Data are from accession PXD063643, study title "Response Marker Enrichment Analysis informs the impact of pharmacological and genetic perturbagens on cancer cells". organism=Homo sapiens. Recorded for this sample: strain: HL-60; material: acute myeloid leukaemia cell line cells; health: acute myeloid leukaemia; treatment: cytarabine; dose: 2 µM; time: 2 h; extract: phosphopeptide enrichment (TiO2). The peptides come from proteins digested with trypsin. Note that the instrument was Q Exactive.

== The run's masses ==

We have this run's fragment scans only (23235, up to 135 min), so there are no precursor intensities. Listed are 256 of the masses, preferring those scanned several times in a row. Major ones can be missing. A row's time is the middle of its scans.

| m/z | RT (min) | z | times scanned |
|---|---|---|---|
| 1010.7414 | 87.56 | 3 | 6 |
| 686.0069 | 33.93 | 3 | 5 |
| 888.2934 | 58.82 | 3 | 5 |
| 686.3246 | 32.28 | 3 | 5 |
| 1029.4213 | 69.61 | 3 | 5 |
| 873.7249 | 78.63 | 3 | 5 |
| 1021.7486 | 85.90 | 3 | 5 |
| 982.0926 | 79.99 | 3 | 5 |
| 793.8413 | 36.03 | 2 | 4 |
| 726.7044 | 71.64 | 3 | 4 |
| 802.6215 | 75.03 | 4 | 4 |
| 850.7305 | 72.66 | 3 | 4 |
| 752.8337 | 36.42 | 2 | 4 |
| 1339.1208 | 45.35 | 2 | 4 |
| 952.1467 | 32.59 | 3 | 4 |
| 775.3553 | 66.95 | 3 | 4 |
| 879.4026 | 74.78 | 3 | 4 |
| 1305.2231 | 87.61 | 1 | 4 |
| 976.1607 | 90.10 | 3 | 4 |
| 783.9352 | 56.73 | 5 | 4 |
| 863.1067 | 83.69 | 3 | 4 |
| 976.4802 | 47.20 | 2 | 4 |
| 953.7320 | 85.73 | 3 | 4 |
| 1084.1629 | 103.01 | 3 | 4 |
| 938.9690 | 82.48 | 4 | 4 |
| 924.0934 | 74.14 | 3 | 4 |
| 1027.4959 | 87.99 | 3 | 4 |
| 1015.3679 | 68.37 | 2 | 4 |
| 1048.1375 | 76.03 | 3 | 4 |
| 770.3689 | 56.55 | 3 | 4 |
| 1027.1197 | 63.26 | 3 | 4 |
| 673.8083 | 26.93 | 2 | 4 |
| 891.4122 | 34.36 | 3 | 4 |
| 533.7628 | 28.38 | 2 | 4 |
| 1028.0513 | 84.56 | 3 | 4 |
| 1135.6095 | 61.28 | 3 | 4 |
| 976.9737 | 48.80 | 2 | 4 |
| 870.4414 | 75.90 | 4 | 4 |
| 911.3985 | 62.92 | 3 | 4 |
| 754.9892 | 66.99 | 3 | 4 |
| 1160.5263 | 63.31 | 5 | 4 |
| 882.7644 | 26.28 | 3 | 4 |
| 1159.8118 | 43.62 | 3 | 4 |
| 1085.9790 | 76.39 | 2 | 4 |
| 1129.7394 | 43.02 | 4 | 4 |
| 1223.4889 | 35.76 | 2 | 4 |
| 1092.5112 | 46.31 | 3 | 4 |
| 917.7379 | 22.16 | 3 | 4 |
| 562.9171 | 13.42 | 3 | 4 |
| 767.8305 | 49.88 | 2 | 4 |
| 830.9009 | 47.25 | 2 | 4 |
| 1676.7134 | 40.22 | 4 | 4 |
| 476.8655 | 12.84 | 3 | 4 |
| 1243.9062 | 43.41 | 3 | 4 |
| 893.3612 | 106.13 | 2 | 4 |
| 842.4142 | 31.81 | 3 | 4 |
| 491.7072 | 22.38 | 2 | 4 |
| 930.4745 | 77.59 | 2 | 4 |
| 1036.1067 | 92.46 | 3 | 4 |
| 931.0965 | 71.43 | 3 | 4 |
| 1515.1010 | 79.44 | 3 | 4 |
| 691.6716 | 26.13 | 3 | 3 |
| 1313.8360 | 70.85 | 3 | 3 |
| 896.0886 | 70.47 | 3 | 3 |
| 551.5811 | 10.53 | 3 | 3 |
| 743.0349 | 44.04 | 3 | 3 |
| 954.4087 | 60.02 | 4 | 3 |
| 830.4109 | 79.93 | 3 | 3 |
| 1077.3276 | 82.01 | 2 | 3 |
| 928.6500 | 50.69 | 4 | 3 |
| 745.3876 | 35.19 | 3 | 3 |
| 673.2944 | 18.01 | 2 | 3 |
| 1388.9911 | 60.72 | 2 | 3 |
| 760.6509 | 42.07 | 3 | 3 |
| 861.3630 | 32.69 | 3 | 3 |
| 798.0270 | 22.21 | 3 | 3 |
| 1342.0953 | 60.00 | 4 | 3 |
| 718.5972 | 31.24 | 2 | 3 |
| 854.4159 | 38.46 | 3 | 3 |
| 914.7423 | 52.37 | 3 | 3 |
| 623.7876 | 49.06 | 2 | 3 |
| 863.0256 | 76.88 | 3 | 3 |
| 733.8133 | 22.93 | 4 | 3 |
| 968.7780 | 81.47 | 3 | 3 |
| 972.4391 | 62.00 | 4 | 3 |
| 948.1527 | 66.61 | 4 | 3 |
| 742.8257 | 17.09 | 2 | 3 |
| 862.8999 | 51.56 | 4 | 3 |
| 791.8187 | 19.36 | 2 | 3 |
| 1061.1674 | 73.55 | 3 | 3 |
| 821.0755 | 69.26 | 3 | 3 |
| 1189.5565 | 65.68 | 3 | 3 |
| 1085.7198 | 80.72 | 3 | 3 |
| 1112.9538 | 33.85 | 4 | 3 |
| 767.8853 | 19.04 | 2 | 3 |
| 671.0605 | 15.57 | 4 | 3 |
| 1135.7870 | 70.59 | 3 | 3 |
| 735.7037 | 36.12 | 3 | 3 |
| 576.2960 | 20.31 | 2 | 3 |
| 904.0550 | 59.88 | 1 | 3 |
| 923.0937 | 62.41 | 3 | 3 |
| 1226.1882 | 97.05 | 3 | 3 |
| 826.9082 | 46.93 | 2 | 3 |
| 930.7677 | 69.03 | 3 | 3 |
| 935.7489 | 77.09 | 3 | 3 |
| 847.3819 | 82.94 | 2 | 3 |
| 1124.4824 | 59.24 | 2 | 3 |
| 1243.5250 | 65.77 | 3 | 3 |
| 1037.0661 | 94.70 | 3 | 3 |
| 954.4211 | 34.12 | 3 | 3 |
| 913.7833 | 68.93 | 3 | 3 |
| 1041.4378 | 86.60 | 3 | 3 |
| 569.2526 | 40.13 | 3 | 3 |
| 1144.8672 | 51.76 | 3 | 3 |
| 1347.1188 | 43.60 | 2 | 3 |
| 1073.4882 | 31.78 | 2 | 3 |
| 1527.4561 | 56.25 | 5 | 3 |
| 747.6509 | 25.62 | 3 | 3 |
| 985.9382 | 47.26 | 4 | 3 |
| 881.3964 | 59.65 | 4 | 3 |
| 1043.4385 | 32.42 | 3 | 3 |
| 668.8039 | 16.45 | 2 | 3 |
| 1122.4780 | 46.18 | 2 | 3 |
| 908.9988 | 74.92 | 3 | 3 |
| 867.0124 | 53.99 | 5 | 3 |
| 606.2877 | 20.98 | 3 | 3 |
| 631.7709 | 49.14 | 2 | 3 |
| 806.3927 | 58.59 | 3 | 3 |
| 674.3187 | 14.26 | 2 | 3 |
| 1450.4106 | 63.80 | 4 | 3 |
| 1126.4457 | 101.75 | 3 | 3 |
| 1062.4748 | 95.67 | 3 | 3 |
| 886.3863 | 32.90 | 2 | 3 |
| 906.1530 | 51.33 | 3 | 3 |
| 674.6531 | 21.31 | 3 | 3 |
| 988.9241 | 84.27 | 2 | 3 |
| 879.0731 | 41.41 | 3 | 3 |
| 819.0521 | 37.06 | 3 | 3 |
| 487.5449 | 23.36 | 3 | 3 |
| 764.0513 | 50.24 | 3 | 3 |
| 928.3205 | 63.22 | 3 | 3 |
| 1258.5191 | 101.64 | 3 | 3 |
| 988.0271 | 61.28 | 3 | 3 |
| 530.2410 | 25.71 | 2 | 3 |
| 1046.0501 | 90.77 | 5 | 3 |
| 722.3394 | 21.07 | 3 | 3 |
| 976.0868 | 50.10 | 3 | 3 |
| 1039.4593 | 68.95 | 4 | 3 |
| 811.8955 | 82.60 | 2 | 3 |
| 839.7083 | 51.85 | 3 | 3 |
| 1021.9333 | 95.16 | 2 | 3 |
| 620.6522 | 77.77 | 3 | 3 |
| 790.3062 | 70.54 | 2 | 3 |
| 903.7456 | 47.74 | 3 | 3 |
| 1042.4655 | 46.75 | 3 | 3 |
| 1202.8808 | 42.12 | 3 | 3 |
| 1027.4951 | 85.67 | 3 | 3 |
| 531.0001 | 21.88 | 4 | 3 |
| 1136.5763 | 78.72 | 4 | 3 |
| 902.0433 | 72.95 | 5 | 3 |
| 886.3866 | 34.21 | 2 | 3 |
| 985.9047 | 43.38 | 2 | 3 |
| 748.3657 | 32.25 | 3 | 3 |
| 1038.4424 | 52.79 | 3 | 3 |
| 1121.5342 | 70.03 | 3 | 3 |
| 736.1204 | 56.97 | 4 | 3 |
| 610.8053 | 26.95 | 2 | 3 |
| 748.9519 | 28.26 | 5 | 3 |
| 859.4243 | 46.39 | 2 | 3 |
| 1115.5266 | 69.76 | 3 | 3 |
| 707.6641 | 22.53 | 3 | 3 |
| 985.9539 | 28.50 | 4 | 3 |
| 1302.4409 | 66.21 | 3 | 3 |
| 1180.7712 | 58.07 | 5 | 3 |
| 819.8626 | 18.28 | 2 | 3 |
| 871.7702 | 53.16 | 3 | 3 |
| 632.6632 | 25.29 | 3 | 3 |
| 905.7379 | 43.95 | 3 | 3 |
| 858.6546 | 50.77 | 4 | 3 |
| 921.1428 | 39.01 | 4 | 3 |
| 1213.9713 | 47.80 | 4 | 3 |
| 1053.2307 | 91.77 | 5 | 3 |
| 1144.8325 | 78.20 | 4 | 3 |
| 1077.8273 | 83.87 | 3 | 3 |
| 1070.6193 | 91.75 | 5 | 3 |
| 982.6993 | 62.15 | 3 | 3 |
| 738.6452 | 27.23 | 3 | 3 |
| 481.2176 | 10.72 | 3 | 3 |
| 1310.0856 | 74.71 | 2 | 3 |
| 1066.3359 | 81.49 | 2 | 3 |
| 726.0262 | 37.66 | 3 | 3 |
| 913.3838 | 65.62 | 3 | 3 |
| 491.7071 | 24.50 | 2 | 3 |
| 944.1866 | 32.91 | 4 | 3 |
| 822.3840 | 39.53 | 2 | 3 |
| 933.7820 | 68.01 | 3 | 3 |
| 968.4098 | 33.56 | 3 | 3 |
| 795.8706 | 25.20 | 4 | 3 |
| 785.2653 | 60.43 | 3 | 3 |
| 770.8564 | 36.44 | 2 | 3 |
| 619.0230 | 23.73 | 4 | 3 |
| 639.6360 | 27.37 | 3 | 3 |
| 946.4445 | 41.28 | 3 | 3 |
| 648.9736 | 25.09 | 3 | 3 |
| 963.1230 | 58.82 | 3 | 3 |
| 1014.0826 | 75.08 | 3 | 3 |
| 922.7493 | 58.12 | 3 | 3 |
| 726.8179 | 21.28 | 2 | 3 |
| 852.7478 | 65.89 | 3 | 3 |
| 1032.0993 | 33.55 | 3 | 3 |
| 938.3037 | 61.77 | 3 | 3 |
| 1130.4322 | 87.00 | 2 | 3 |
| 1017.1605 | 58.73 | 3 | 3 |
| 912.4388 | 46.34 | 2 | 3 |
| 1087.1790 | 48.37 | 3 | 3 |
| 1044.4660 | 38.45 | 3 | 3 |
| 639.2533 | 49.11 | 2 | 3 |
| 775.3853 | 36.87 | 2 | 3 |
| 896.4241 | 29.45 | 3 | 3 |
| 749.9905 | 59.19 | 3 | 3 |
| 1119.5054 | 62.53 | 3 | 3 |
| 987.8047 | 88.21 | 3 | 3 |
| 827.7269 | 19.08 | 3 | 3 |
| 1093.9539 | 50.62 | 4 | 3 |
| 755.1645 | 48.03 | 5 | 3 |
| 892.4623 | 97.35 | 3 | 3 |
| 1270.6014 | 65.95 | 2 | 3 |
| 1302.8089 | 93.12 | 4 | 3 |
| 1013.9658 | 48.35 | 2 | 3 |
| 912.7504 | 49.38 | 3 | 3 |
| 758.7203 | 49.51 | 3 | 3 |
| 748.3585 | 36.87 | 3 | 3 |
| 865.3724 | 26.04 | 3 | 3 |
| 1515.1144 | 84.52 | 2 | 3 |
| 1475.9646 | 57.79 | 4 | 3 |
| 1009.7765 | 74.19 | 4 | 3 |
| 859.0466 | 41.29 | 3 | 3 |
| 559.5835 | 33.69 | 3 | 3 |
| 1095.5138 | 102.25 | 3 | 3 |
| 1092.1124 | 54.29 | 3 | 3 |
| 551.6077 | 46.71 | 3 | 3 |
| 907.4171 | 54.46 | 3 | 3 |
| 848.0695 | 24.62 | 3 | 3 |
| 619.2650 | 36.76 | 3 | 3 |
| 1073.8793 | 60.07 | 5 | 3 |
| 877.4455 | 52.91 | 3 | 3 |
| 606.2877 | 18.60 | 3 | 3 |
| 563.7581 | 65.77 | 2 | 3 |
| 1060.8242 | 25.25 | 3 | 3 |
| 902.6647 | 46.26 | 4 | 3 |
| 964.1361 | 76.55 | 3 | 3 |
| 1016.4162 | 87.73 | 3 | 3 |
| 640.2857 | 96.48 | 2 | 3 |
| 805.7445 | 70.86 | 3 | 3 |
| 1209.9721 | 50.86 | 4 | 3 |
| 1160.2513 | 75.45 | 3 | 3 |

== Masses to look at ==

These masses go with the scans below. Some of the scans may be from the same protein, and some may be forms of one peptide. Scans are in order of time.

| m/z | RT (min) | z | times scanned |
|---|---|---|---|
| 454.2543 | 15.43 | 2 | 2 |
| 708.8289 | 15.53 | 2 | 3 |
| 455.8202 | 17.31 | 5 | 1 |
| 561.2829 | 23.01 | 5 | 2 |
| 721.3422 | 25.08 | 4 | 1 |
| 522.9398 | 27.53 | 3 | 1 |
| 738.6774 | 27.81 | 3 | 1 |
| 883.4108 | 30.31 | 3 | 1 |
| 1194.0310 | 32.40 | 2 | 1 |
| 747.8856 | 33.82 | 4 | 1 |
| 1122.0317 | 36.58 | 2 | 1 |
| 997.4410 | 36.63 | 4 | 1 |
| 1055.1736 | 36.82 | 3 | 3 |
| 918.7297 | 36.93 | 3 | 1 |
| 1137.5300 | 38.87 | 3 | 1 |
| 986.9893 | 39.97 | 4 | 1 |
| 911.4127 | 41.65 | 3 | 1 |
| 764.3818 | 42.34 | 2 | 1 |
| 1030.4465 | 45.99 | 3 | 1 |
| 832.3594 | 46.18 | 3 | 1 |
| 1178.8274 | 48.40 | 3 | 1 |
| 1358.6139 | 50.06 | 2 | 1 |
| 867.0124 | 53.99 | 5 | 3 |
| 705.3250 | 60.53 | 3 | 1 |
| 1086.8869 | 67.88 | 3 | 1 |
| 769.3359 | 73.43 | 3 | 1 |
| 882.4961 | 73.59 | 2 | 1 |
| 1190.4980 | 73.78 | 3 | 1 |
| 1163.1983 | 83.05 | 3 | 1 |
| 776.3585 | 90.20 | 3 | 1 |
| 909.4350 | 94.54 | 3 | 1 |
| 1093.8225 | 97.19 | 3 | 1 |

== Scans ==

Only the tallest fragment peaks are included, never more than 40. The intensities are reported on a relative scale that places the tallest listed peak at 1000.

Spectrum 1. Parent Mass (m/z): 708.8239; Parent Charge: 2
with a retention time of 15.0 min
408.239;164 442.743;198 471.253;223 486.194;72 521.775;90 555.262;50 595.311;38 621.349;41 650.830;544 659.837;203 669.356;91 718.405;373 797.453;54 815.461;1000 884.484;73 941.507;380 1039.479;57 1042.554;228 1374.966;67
Annotation: 621.349: y6; 718.405: y7; 815.461: y8; 408.239: y8++; 1039.479: y10; 797.453: y8-H2O; 884.484: y9-H3PO4; 442.743: y9-H3PO4++; 941.507: y10-H3PO4; 471.253: y10-H3PO4++; 1042.554: y11-H3PO4; 521.775: y11-H3PO4++; 595.311: y12-H3PO4++; 659.837: parent-H3PO4++
Rank 1: EFTGS[Phospho]PPSSATKK
Posterior probability: 0.99

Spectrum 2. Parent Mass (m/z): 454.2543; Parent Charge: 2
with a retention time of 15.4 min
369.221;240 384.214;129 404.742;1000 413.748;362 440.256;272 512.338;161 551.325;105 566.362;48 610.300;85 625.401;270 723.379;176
Annotation: 610.300: y5; 723.379: y6; 625.401: y6-H3PO4; 566.362: b6-H3PO4
Rank 1: ALLKAS[Phospho]PK
Posterior probability: 0.90

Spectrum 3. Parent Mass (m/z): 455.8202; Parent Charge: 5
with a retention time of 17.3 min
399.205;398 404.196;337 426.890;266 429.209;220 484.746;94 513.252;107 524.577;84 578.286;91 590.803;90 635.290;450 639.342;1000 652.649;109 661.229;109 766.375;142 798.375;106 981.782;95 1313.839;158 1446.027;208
Annotation: 399.205: y3; 590.803: y11++; 639.342: y12++; 661.229: b5
Rank 1: HLS[Phospho]QDHTVPGRPAASELHSR
Posterior probability: 0.50
Other possibilities: HLSQDHT[Phospho]VPGRPAASELHSR - 0.10

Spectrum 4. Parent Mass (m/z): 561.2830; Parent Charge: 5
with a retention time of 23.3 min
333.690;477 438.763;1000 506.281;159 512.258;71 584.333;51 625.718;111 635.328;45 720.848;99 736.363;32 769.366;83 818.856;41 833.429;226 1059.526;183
Annotation: 506.281: y4; 635.328: y5; 736.363: y6; 833.429: y7; 1059.526: y9; 333.690: b6++; 438.763: b8++; 584.333: b11++; 720.848: y13-H3PO4++; 769.366: y14-H3PO4++
Rank 1: RRPGAQPLPPPPPSQS[Phospho]PEPTEPHPR
Posterior probability: 0.70
Other possibilities: RRPGAQPLPPPPPS[Phospho]QSPEPTEPHPR - 0.20

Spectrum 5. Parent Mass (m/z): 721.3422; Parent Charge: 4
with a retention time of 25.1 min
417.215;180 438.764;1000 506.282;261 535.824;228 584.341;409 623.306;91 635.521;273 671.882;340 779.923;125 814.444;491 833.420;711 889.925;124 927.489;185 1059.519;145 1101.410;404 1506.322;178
Annotation: 506.282: y4; 833.420: y7; 417.215: y7++; 1059.519: y9; 438.764: b8++; 584.341: b11++; 779.923: b15-H3PO4++
Rank 1: RRPGAQPLPPPPPS[Phospho]QS[Phospho]PEPTEPHPR
Posterior probability: 0.90

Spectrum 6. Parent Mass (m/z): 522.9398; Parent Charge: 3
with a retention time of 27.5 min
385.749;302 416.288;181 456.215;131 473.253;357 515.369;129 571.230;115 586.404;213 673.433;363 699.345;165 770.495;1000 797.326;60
Annotation: 515.369: y4; 586.404: y5; 673.433: y6; 770.495: y7; 385.749: y7++; 571.230: b4; 797.326: b6; 473.253: b4-H3PO4; 699.345: b6-H3PO4
Rank 1: KFS[Phospho]QPEPSAVLKR
Posterior probability: 0.90

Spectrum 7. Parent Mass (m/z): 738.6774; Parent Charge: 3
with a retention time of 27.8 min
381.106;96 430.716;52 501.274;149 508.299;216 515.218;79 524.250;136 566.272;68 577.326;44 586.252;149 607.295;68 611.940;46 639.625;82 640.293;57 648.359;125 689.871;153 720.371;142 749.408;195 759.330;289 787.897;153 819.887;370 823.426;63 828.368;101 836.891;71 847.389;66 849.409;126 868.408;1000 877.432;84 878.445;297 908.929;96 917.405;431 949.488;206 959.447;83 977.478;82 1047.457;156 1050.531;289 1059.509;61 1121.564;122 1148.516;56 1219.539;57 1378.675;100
Annotation: 508.299: y4; 847.389: y7; 1047.457: y9; 1148.516: y10; 1219.539: y11; 836.891: y15++; 577.326: y5-H3PO4; 648.359: y6-H3PO4; 749.408: y7-H3PO4; 878.445: y8-H3PO4; 949.488: y9-H3PO4; 1050.531: y10-H3PO4; 1121.564: y11-H3PO4; 1378.675: y13-H3PO4; 787.897: y15-H3PO4++; 828.368: y15-NH3++; 823.426: y16-H3PO4++; 524.250: b6-H2O; 720.371: b8-H2O; 849.409: b9-H2O; 977.478: b10-H2O
Rank 1: QVAGDAPVEQATAETAS[Phospho]PVHR
Posterior probability: 0.99

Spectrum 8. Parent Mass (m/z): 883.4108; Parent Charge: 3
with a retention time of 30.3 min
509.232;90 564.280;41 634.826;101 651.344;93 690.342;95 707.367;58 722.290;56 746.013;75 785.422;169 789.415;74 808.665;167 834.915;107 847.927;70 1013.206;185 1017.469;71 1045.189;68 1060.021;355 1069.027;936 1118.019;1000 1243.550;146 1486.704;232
Annotation: 690.342: y6; 789.415: y7; 1486.704: y14; 1118.019: y21++; 1069.027: y21-H3PO4++; 564.280: internal PQPPSG
Rank 1: STPQPPSGKTT[Phospho]PNSGDVQVTEDAVR
Posterior probability: 0.35
Other possibilities: STPQPPS[Phospho]GKTTPNSGDVQVTEDAVR - 0.15; STPQPPSGKT[Phospho]TPNSGDVQVTEDAVR - 0.05

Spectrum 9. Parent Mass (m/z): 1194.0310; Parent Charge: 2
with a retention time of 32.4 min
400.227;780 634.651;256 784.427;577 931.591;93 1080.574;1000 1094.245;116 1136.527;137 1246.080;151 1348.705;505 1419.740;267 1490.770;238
Annotation: 400.227: y4; 784.427: y8; 1080.574: y11; 1348.705: y14-H3PO4; 1419.740: y15-H3PO4; 1490.770: y16-H3PO4
Rank 1: EEEGPAGEAAAS[Phospho]QPQAPTSVPGAR
Posterior probability: 0.90

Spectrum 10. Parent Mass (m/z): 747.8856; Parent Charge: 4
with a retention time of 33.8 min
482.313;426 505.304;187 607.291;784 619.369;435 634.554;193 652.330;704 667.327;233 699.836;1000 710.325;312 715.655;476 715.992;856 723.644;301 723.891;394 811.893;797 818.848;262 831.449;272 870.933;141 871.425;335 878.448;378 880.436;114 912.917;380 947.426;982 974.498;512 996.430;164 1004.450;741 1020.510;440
Annotation: 482.313: y4; 619.369: y5; 878.448: y8; 1020.510: y10; 723.891: b13-H3PO4++; 870.933: b15-H2O++; 871.425: b15-NH3++
Rank 1: HVVRPPPRS[Phospho]PEPDTLPLAAGSDHPLPR
Posterior probability: 0.55
Other possibilities: HVVRPPPRSPEPDT[Phospho]LPLAAGSDHPLPR - 0.05

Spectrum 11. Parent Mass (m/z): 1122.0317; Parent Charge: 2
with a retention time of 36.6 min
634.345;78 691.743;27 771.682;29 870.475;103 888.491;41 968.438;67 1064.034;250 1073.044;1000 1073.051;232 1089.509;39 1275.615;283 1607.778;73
Annotation: 1275.615: y11; 968.438: b9; 870.475: b9-H3PO4; 1073.044: parent-H3PO4++
Rank 1: RLSS[Phospho]ASTGKPPLSVEDDFEK
Posterior probability: 0.15
Other possibilities: RLS[Phospho]SASTGKPPLSVEDDFEK - 0.15; RLSSAS[Phospho]TGKPPLSVEDDFEK - 0.15; RLSSAST[Phospho]GKPPLSVEDDFEK - 0.10

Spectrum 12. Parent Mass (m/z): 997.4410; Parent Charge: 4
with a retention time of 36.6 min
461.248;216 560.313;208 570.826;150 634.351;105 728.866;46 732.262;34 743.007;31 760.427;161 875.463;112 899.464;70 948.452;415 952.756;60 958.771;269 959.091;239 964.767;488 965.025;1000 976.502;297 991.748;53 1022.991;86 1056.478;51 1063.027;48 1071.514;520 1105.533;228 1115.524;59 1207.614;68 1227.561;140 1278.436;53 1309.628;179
Annotation: 461.248: y4; 560.313: y5; 760.427: y7; 875.463: y8; 976.502: y9; 1105.533: y10; 1309.628: b13; 1056.478: b22-H3PO4++; 1227.561: b25-H3PO4++
Rank 1: TGGIGDSRPPSFHPHAGGGS[Phospho]QENLDNDTETDSLVSAQR
Posterior probability: 0.40
Other possibilities: TGGIGDS[Phospho]RPPSFHPHAGGGSQENLDNDTETDSLVSAQR - 0.05; TGGIGDSRPPS[Phospho]FHPHAGGGSQENLDNDTETDSLVSAQR - 0.05

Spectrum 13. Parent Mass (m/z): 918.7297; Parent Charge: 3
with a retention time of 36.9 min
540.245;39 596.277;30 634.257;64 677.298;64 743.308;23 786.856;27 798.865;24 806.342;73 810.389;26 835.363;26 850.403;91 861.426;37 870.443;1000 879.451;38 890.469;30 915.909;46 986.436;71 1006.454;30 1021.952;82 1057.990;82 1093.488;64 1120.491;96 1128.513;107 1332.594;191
Annotation: 540.245: y4; 677.298: y5; 806.342: y6; 1006.454: y8; 1120.491: y9; 1332.594: y11; 986.436: y20-H3PO4++; 1021.952: y21-H3PO4++; 1128.513: y24-H3PO4++; 596.277: b9-H2O
Rank 1: GGGSAAAAAAAAASGGGVS[Phospho]PDNSIEHSDYR
Posterior probability: 0.75
Other possibilities: GGGSAAAAAAAAAS[Phospho]GGGVSPDNSIEHSDYR - 0.10

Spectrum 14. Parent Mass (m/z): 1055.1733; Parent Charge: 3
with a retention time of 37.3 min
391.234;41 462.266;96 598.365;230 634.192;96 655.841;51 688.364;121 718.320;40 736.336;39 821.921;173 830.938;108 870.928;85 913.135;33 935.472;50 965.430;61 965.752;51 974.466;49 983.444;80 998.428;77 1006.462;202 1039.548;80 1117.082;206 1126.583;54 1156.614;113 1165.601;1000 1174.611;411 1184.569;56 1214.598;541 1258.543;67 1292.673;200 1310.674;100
Annotation: 598.365: y5; 1039.548: y9; 1126.583: y10; 870.928: y16++; 1214.598: y23++; 736.336: b8; 1292.673: y12-H3PO4; 821.921: y16-H3PO4++; 1117.082: y22-H3PO4++; 1165.601: y23-H3PO4++; 718.320: b8-H2O; 391.234: internal PPPV
Rank 1: YGGSVGSQPPPVAPEPGPVPS[Phospho]SPSQEPPTKR
Posterior probability: 0.40
Other possibilities: YGGSVGSQPPPVAPEPGPVPSS[Phospho]PSQEPPTKR - 0.15

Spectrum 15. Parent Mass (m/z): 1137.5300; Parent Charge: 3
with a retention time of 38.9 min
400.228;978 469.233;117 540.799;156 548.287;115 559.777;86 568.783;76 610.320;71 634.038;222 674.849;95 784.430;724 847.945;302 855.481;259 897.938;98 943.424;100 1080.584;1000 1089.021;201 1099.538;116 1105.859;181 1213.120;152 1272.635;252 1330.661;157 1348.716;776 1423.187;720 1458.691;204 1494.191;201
Annotation: 400.228: y4; 784.430: y8; 855.481: y9; 1080.584: y11; 540.799: y11++; 469.233: b6; 1348.716: y14-H3PO4; 674.849: y14-H3PO4++
Rank 1: [Acetyl]-AAAAAAGSGTPREEEGPAGEAAAS[Phospho]QPQAPTSVPGAR
Posterior probability: 0.30
Other possibilities: [Acetyl]-AAAAAAGSGT[Phospho]PREEEGPAGEAAASQPQAPTSVPGAR - 0.20; [Acetyl]-AAAAAAGS[Phospho]GTPREEEGPAGEAAASQPQAPTSVPGAR - 0.10

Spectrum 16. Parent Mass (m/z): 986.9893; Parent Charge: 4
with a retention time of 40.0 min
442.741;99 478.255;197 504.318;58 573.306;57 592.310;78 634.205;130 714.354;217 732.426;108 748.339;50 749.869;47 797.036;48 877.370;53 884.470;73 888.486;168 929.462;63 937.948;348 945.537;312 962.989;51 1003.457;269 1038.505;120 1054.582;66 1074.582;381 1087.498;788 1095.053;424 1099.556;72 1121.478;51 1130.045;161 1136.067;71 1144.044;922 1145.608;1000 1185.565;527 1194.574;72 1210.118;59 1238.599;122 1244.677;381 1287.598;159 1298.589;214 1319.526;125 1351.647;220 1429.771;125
Annotation: 504.318: y5; 732.426: y7; 945.537: y10; 1074.582: y11; 1145.608: y12; 573.306: y12++; 1244.677: y13; 1429.771: y15; 1003.457: b20++; 1087.498: b22++; 1144.044: b23++; 1194.574: b24++; 1298.589: b14-H3PO4; 1038.505: b22-H3PO4++; 1095.053: b23-H3PO4++; 1185.565: b24-H2O++
Rank 1: SLDGAAAVDSADRS[Phospho]PRPTSAPAITQGQVAEGGVLDASAKK
Posterior probability: 0.45
Other possibilities: S[Phospho]LDGAAAVDSADRSPRPTSAPAITQGQVAEGGVLDASAKK - 0.20; SLDGAAAVDS[Phospho]ADRSPRPTSAPAITQGQVAEGGVLDASAKK - 0.10; SLDGAAAVDSADRSPRPTS[Phospho]APAITQGQVAEGGVLDASAKK - 0.10

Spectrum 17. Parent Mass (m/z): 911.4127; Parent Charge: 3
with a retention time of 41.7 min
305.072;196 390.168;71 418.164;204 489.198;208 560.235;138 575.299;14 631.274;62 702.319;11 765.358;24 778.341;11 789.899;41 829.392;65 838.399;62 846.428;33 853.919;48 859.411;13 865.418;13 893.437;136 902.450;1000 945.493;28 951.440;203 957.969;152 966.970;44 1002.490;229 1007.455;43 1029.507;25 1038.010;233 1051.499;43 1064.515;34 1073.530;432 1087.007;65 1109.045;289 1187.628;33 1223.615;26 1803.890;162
Annotation: 575.299: y5; 846.428: y7; 945.493: y8; 1187.628: y10; 951.440: y17++; 1051.499: y19++; 1087.007: y20++; 418.164: b3; 489.198: b4; 560.235: b5; 631.274: b6; 702.319: b7; 829.392: y7-NH3; 789.899: y14-H3PO4++; 853.919: y16-H3PO4++; 1803.890: y17-H3PO4; 902.450: y17-H3PO4++; 966.970: y18-H3PO4++; 1007.455: y18-NH3++; 1002.490: y19-H3PO4++; 1038.010: y20-H3PO4++; 1073.530: y21-H3PO4++; 1109.045: y22-H3PO4++; 390.168: a3
Rank 1: [Acetyl]-M[Oxidation]DLAAAAEPGAGS[Phospho]QHLEVRDEVAEK
Posterior probability: 0.99

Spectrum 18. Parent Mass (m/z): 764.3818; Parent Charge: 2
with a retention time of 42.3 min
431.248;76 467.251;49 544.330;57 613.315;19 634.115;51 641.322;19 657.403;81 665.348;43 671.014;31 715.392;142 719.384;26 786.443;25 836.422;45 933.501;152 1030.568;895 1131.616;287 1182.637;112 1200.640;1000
Annotation: 544.330: y4; 657.403: y5; 786.443: y6; 933.501: y7; 1030.568: y8; 1131.616: y9; 1200.640: y10-H3PO4; 715.392: parent-H3PO4++
Rank 1: TKS[Phospho]TPFELIQQR
Posterior probability: 0.85
Other possibilities: TKST[Phospho]PFELIQQR - 0.05; T[Phospho]KSTPFELIQQR - 0.05

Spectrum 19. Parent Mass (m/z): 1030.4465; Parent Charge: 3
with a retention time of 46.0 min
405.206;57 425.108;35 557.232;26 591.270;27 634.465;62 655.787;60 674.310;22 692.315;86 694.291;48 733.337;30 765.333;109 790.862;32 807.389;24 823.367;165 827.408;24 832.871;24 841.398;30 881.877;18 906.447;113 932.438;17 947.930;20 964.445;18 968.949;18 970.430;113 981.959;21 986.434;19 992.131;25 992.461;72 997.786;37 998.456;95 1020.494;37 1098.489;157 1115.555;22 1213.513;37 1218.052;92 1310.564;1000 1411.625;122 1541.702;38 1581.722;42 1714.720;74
Annotation: 405.206: y3; 591.270: y5; 692.315: y6; 823.367: y7; 970.430: y8; 1098.489: y9; 1213.513: y10; 1310.564: y11; 655.787: y11++; 1411.625: y12; 1714.720: y15; 986.434: y17++; 1218.052: y21++; 425.108: b3; 674.310: y6-H2O; 557.232: b5-H3PO4; 694.291: b6-H3PO4; 807.389: b7-H3PO4; 906.447: b8-H3PO4; 1020.494: b9-H3PO4; 790.862: b14-H3PO4++; 841.398: b15-H3PO4++; 881.877: b15-NH3++; 997.786: parent-H3PO4+++
Rank 1: S[Phospho]QEMVHLVNKESSETPDQFMTADETR
Posterior probability: 0.99

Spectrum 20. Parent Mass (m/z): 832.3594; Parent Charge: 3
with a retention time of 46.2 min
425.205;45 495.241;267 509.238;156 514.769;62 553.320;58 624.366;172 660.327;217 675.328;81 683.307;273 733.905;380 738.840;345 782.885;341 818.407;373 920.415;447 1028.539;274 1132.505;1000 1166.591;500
Annotation: 660.327: y5; 818.407: y7; 1028.539: y9; 514.769: y9++; 738.840: y13++; 683.307: b7; 920.415: b10-H3PO4
Rank 1: APAGQEEPGT[Phospho]PPSS[Phospho]PLSAEQLDR via the M+1 peak
Posterior probability: 0.45
Other possibilities: APAGQEEPGT[Phospho]PPS[Phospho]SPLSAEQLDR via the M+1 peak - 0.15

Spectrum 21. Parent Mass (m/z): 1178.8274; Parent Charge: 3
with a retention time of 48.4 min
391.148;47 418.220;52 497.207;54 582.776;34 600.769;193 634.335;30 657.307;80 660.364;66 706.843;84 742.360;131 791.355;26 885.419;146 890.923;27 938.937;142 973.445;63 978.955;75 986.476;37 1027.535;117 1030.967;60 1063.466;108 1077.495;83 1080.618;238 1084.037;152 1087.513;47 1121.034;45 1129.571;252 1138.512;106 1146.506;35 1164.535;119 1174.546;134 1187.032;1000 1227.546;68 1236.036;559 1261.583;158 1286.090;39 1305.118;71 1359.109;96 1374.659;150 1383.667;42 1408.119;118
Annotation: 660.364: y5; 1077.495: y10; 1164.535: y11; 582.776: y11++; 938.937: y19++; 1236.036: y24++; 1146.506: y11-H2O; 973.445: y20-H3PO4++; 1030.967: y21-H3PO4++; 1138.512: y23-H3PO4++; 1187.032: y24-H3PO4++; 1408.119: y28-H3PO4++; 391.148: internal MMQ
Rank 1: TEMMQVDEVPSQDS[Phospho]PGAAESSISGGMGDKVEER via the M+1 peak
Posterior probability: 0.80
Other possibilities: TEMMQ[Deamidated]VDEVPSQDS[Phospho]PGAAESSISGGMGDKVEER - 0.05

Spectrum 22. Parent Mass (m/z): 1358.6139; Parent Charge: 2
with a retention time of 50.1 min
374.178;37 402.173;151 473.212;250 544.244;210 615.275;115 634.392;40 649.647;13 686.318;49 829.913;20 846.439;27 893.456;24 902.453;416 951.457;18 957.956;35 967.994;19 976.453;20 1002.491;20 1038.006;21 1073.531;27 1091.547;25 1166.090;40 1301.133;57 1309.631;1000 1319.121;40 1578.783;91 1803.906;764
Against scan 17, this peptide measures about 16.00 Da lighter. Recurring here: scan 17's y7 and y17++. Shifted by that mass: scan 17's b5 to 544.244, b6 to 615.275, b7 to 686.318.
Annotation: 846.439: y7; 951.457: y17++; 402.173: b3; 473.212: b4; 544.244: b5; 615.275: b6; 686.318: b7; 1578.783: y14-H3PO4; 1803.906: y17-H3PO4; 902.453: y17-H3PO4++; 1002.491: y19-H3PO4++; 1038.006: y20-H3PO4++; 1073.531: y21-H3PO4++; 374.178: a3; 1309.631: parent-H3PO4++
Rank 1: [Acetyl]-MDLAAAAEPGAGS[Phospho]QHLEVRDEVAEK
Posterior probability: 0.90

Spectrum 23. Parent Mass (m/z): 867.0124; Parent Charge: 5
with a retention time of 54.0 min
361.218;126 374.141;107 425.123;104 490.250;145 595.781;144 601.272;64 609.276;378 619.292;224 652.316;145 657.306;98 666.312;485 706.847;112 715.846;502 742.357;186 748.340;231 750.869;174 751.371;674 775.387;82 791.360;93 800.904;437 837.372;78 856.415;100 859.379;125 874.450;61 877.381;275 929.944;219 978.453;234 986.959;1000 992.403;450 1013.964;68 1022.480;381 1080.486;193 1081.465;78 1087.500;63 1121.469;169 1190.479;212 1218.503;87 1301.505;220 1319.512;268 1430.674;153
Annotation: none
Rank 1: not identified

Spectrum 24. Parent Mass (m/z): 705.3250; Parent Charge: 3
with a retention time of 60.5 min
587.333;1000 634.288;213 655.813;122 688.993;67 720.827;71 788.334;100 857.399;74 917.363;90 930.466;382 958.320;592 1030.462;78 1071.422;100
Annotation: 587.333: y5; 930.466: y8; 958.320: b9; 1071.422: b10
Rank 1: KGSMS[Phospho]DSANILDEVPFPAR
Posterior probability: 0.20
Other possibilities: KGSMSDS[Phospho]ANILDEVPFPAR - 0.20; KGS[Phospho]MSDSANILDEVPFPAR - 0.20

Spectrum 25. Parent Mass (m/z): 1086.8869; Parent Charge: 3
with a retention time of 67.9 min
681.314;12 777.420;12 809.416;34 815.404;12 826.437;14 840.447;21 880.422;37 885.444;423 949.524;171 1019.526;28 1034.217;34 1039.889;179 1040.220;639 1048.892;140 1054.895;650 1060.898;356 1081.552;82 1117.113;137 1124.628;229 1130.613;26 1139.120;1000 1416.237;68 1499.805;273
Annotation: 885.444: y7; 681.314: y11++; 880.422: y14++; 1124.628: b10; 1499.805: b13; 949.524: b16++
Rank 1: VLTLSERPLDFLDLERPPTT[Phospho]PQNEEIR
Posterior probability: 0.55
Other possibilities: VLTLSERPLDFLDLERPPT[Phospho]TPQNEEIR - 0.05

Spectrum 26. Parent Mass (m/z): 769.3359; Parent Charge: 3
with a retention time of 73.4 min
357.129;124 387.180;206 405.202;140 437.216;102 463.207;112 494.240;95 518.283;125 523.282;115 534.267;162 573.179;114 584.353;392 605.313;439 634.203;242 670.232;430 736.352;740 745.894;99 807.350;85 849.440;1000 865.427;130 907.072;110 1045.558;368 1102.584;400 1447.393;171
Annotation: 405.202: y3; 518.283: y4; 605.313: y5; 736.352: y6; 849.440: y7; 1045.558: y9; 523.282: y9++; 1102.584: y10; 357.129: b3; 387.180: y3-H2O; 573.179: b5-H3PO4; 670.232: b6-H3PO4; 437.216: internal PPGNA; 494.240: internal PPGNAG; 534.267: internal PPPGNA
Rank 1: [Gln->pyro-Glu]-QMNM[Oxidation]S[Phospho]PPPGNAGPVIMSIEEK
Posterior probability: 0.75
Other possibilities: [Gln->pyro-Glu]-QM[Oxidation]NMS[Phospho]PPPGNAGPVIMSIEEK - 0.25

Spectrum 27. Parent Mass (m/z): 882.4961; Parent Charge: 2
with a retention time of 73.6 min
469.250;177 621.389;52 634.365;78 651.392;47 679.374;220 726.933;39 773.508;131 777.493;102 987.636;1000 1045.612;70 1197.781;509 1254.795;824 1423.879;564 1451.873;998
Annotation: 621.389: y6; 777.493: y7; 987.636: y9; 1197.781: y11; 1254.795: y12; 679.374: b8-H3PO4; 1045.612: b11-H3PO4; 1451.873: b15-H3PO4
Rank 1: ALS[Phospho]SAGPIPIRPPIVPV
Posterior probability: 0.50
Other possibilities: ALSS[Phospho]AGPIPIRPPIVPV - 0.35

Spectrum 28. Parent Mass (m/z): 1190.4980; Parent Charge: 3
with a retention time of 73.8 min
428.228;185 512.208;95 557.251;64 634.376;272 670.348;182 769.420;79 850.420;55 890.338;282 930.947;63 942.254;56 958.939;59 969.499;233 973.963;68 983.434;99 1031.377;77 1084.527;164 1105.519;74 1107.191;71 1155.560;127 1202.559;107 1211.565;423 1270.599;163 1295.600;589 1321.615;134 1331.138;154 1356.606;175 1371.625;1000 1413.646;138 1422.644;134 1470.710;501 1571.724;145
Annotation: 428.228: y4; 670.348: y6; 769.420: y7; 969.499: y9; 1084.527: y10; 1155.560: y11; 1270.599: y12; 1371.625: y13; 1470.710: y14; 930.947: y17++; 1105.519: y19++; 1211.565: y21++; 1295.600: y23++; 1422.644: y25++; 1202.559: y21-H2O++; 1413.646: y25-H2O++
Rank 1: ATSSS[Phospho]NPSS[Phospho]PAPDWYKDFVTDADAEVLEHSGK via the M+1 peak
Posterior probability: 0.15
Other possibilities: ATSS[Phospho]SNPSS[Phospho]PAPDWYKDFVTDADAEVLEHSGK via the M+1 peak - 0.15; ATS[Phospho]SSNPSS[Phospho]PAPDWYKDFVTDADAEVLEHSGK via the M+1 peak - 0.15; ATSSSNPS[Phospho]S[Phospho]PAPDWYKDFVTDADAEVLEHSGK via the M+1 peak - 0.10

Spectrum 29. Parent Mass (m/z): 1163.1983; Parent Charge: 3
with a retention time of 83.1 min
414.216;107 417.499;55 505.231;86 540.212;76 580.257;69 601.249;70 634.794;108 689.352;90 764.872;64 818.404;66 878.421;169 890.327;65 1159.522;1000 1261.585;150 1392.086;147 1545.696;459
Annotation: 505.231: y4; 689.352: y6; 818.404: y7; 1159.522: y10; 580.257: y10++; 1545.696: y14; 878.421: y16++
Rank 1: QM[Oxidation]DT[Phospho]VLSSSPDVLFDPIN[Deamidated]GLTPDEEALSNER via the M+1 peak
Posterior probability: 0.55

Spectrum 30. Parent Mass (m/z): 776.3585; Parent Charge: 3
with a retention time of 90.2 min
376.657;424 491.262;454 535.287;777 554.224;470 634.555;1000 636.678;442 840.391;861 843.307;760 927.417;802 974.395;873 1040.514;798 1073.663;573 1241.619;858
Annotation: 491.262: y4; 840.391: y7; 927.417: y8; 1040.514: y9; 974.395: b9; 843.307: b8-H2O
Rank 1: [Acetyl]-VSHGSS[Phospho]PSLLEALSSDFLAC[Carbamidomethyl]K
Posterior probability: 0.65
Other possibilities: [Acetyl]-VSHGS[Phospho]SPSLLEALSSDFLAC[Carbamidomethyl]K - 0.15; [Acetyl]-VS[Phospho]HGSSPSLLEALSSDFLAC[Carbamidomethyl]K - 0.05

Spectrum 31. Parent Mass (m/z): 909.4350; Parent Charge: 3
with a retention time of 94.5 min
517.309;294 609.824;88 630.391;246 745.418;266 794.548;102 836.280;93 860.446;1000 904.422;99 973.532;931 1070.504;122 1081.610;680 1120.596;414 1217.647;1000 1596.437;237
Annotation: 517.309: y4; 630.391: y5; 745.418: y6; 860.446: y7; 973.532: y8; 1120.596: y9; 1217.647: y10
Rank 1: VANPFWNQLS[Phospho]ASNPFLDDITQLR
Posterior probability: 0.45
Other possibilities: VANPFWNQLSAS[Phospho]NPFLDDITQLR - 0.45

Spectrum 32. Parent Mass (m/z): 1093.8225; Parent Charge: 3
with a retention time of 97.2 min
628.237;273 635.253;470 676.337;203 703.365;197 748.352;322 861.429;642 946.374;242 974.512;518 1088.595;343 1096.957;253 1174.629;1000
Annotation: 748.352: y6; 861.429: y7; 974.512: y8; 1174.629: y10; 628.237: b6-NH3
Rank 1: C[Carbamidomethyl]GLGQENS[Phospho]DNEHLVENEVSLLLEESDLR via the M+1 peak
Posterior probability: 0.45

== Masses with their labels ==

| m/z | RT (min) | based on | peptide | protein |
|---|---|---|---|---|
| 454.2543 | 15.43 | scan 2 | ALLKAS[Phospho]PK | RPL14 |
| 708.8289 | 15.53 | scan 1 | EFTGS[Phospho]PPSSATKK | TBC1D5 |
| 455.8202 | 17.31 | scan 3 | HLS[Phospho]QDHTVPGRPAASELHSR (uncertain) | DOT1L, if the peptide is right |
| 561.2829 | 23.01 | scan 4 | RRPGAQPLPPPPPSQS[Phospho]PEPTEPHPR (site uncertain) | MBD1 |
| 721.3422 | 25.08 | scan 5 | RRPGAQPLPPPPPS[Phospho]QS[Phospho]PEPTEPHPR | MBD1 |
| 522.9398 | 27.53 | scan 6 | KFS[Phospho]QPEPSAVLKR | PRAM1 |
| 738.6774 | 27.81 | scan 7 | QVAGDAPVEQATAETAS[Phospho]PVHR | RREB1 |
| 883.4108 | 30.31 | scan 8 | STPQPPSGKTT[Phospho]PNSGDVQVTEDAVR (only a guess) | GTF2F1, if the peptide is right |
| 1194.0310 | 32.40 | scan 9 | EEEGPAGEAAAS[Phospho]QPQAPTSVPGAR | POLE4 |
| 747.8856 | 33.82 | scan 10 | HVVRPPPRS[Phospho]PEPDTLPLAAGSDHPLPR (uncertain) | FBXL19, if the peptide is right |
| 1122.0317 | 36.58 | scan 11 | RLSS[Phospho]ASTGKPPLSVEDDFEK (only a guess) | ZC3H11A (or a close relative), if the peptide is right |
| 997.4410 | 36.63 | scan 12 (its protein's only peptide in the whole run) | TGGIGDSRPPSFHPHAGGGS[Phospho]QENLDNDTETDSLVSAQR (only a guess) | DVL3, if the peptide is right (rests on one peptide) |
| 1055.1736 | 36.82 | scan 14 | YGGSVGSQPPPVAPEPGPVPS[Phospho]SPSQEPPTKR (only a guess) | UBXN1, if the peptide is right |
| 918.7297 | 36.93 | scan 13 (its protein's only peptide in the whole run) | GGGSAAAAAAAAASGGGVS[Phospho]PDNSIEHSDYR (site uncertain) | PBX2 (rests on one peptide) |
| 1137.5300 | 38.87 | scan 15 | [Acetyl]-AAAAAAGSGTPREEEGPAGEAAAS[Phospho]QPQAPTSVPGAR (only a guess) | POLE4, if the peptide is right |
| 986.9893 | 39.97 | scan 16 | SLDGAAAVDSADRS[Phospho]PRPTSAPAITQGQVAEGGVLDASAKK (site uncertain) | EPB41 |
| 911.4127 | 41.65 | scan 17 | [Acetyl]-M[Oxidation]DLAAAAEPGAGS[Phospho]QHLEVRDEVAEK | MCM6 |
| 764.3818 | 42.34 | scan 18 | TKS[Phospho]TPFELIQQR (site uncertain) | PTPN22 |
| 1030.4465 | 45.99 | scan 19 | S[Phospho]QEMVHLVNKESSETPDQFMTADETR | CD44 |
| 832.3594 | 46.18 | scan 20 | APAGQEEPGT[Phospho]PPSS[Phospho]PLSAEQLDR via the M+1 peak (only a guess) | UNG, if the peptide is right |
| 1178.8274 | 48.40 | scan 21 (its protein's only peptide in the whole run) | TEMMQVDEVPSQDS[Phospho]PGAAESSISGGMGDKVEER via the M+1 peak (uncertain) | ZBTB16 (rests on one peptide) |
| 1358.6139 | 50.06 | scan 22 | [Acetyl]-MDLAAAAEPGAGS[Phospho]QHLEVRDEVAEK | MCM6 |
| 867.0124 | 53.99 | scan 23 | unassigned | - |
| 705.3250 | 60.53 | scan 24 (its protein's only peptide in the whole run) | KGSMS[Phospho]DSANILDEVPFPAR (only a guess) | MLC1, if the peptide is right (rests on one peptide) |
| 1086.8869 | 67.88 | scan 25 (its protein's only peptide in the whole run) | VLTLSERPLDFLDLERPPTT[Phospho]PQNEEIR (uncertain) | MFF (or a close relative), if the peptide is right (rests on one peptide) |
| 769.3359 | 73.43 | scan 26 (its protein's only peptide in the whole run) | [Gln->pyro-Glu]-QMNM[Oxidation]S[Phospho]PPPGNAGPVIMSIEEK (site uncertain) | PABPN1 (or a close relative) (rests on one peptide) |
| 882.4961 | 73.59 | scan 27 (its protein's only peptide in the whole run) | ALS[Phospho]SAGPIPIRPPIVPV (site uncertain) | MTSS2 (rests on one peptide) |
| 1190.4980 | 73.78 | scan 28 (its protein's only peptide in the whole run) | ATSSS[Phospho]NPSS[Phospho]PAPDWYKDFVTDADAEVLEHSGK via the M+1 peak (only a guess) | ATRX, if the peptide is right (rests on one peptide) |
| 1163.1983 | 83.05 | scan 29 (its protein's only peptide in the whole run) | QM[Oxidation]DT[Phospho]VLSSSPDVLFDPIN[Deamidated]GLTPDEEALSNER via the M+1 peak (uncertain) | N4BP1, if the peptide is right (rests on one peptide) |
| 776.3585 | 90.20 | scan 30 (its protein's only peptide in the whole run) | [Acetyl]-VSHGSS[Phospho]PSLLEALSSDFLAC[Carbamidomethyl]K (site uncertain) | TRIM56 (rests on one peptide) |
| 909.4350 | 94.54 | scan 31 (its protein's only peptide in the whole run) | VANPFWNQLS[Phospho]ASNPFLDDITQLR (site uncertain) | MACC1 (rests on one peptide) |
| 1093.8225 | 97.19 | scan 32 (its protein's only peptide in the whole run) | C[Carbamidomethyl]GLGQENS[Phospho]DNEHLVENEVSLLLEESDLR via the M+1 peak (only a guess) | ATRX, if the peptide is right (rests on one peptide) |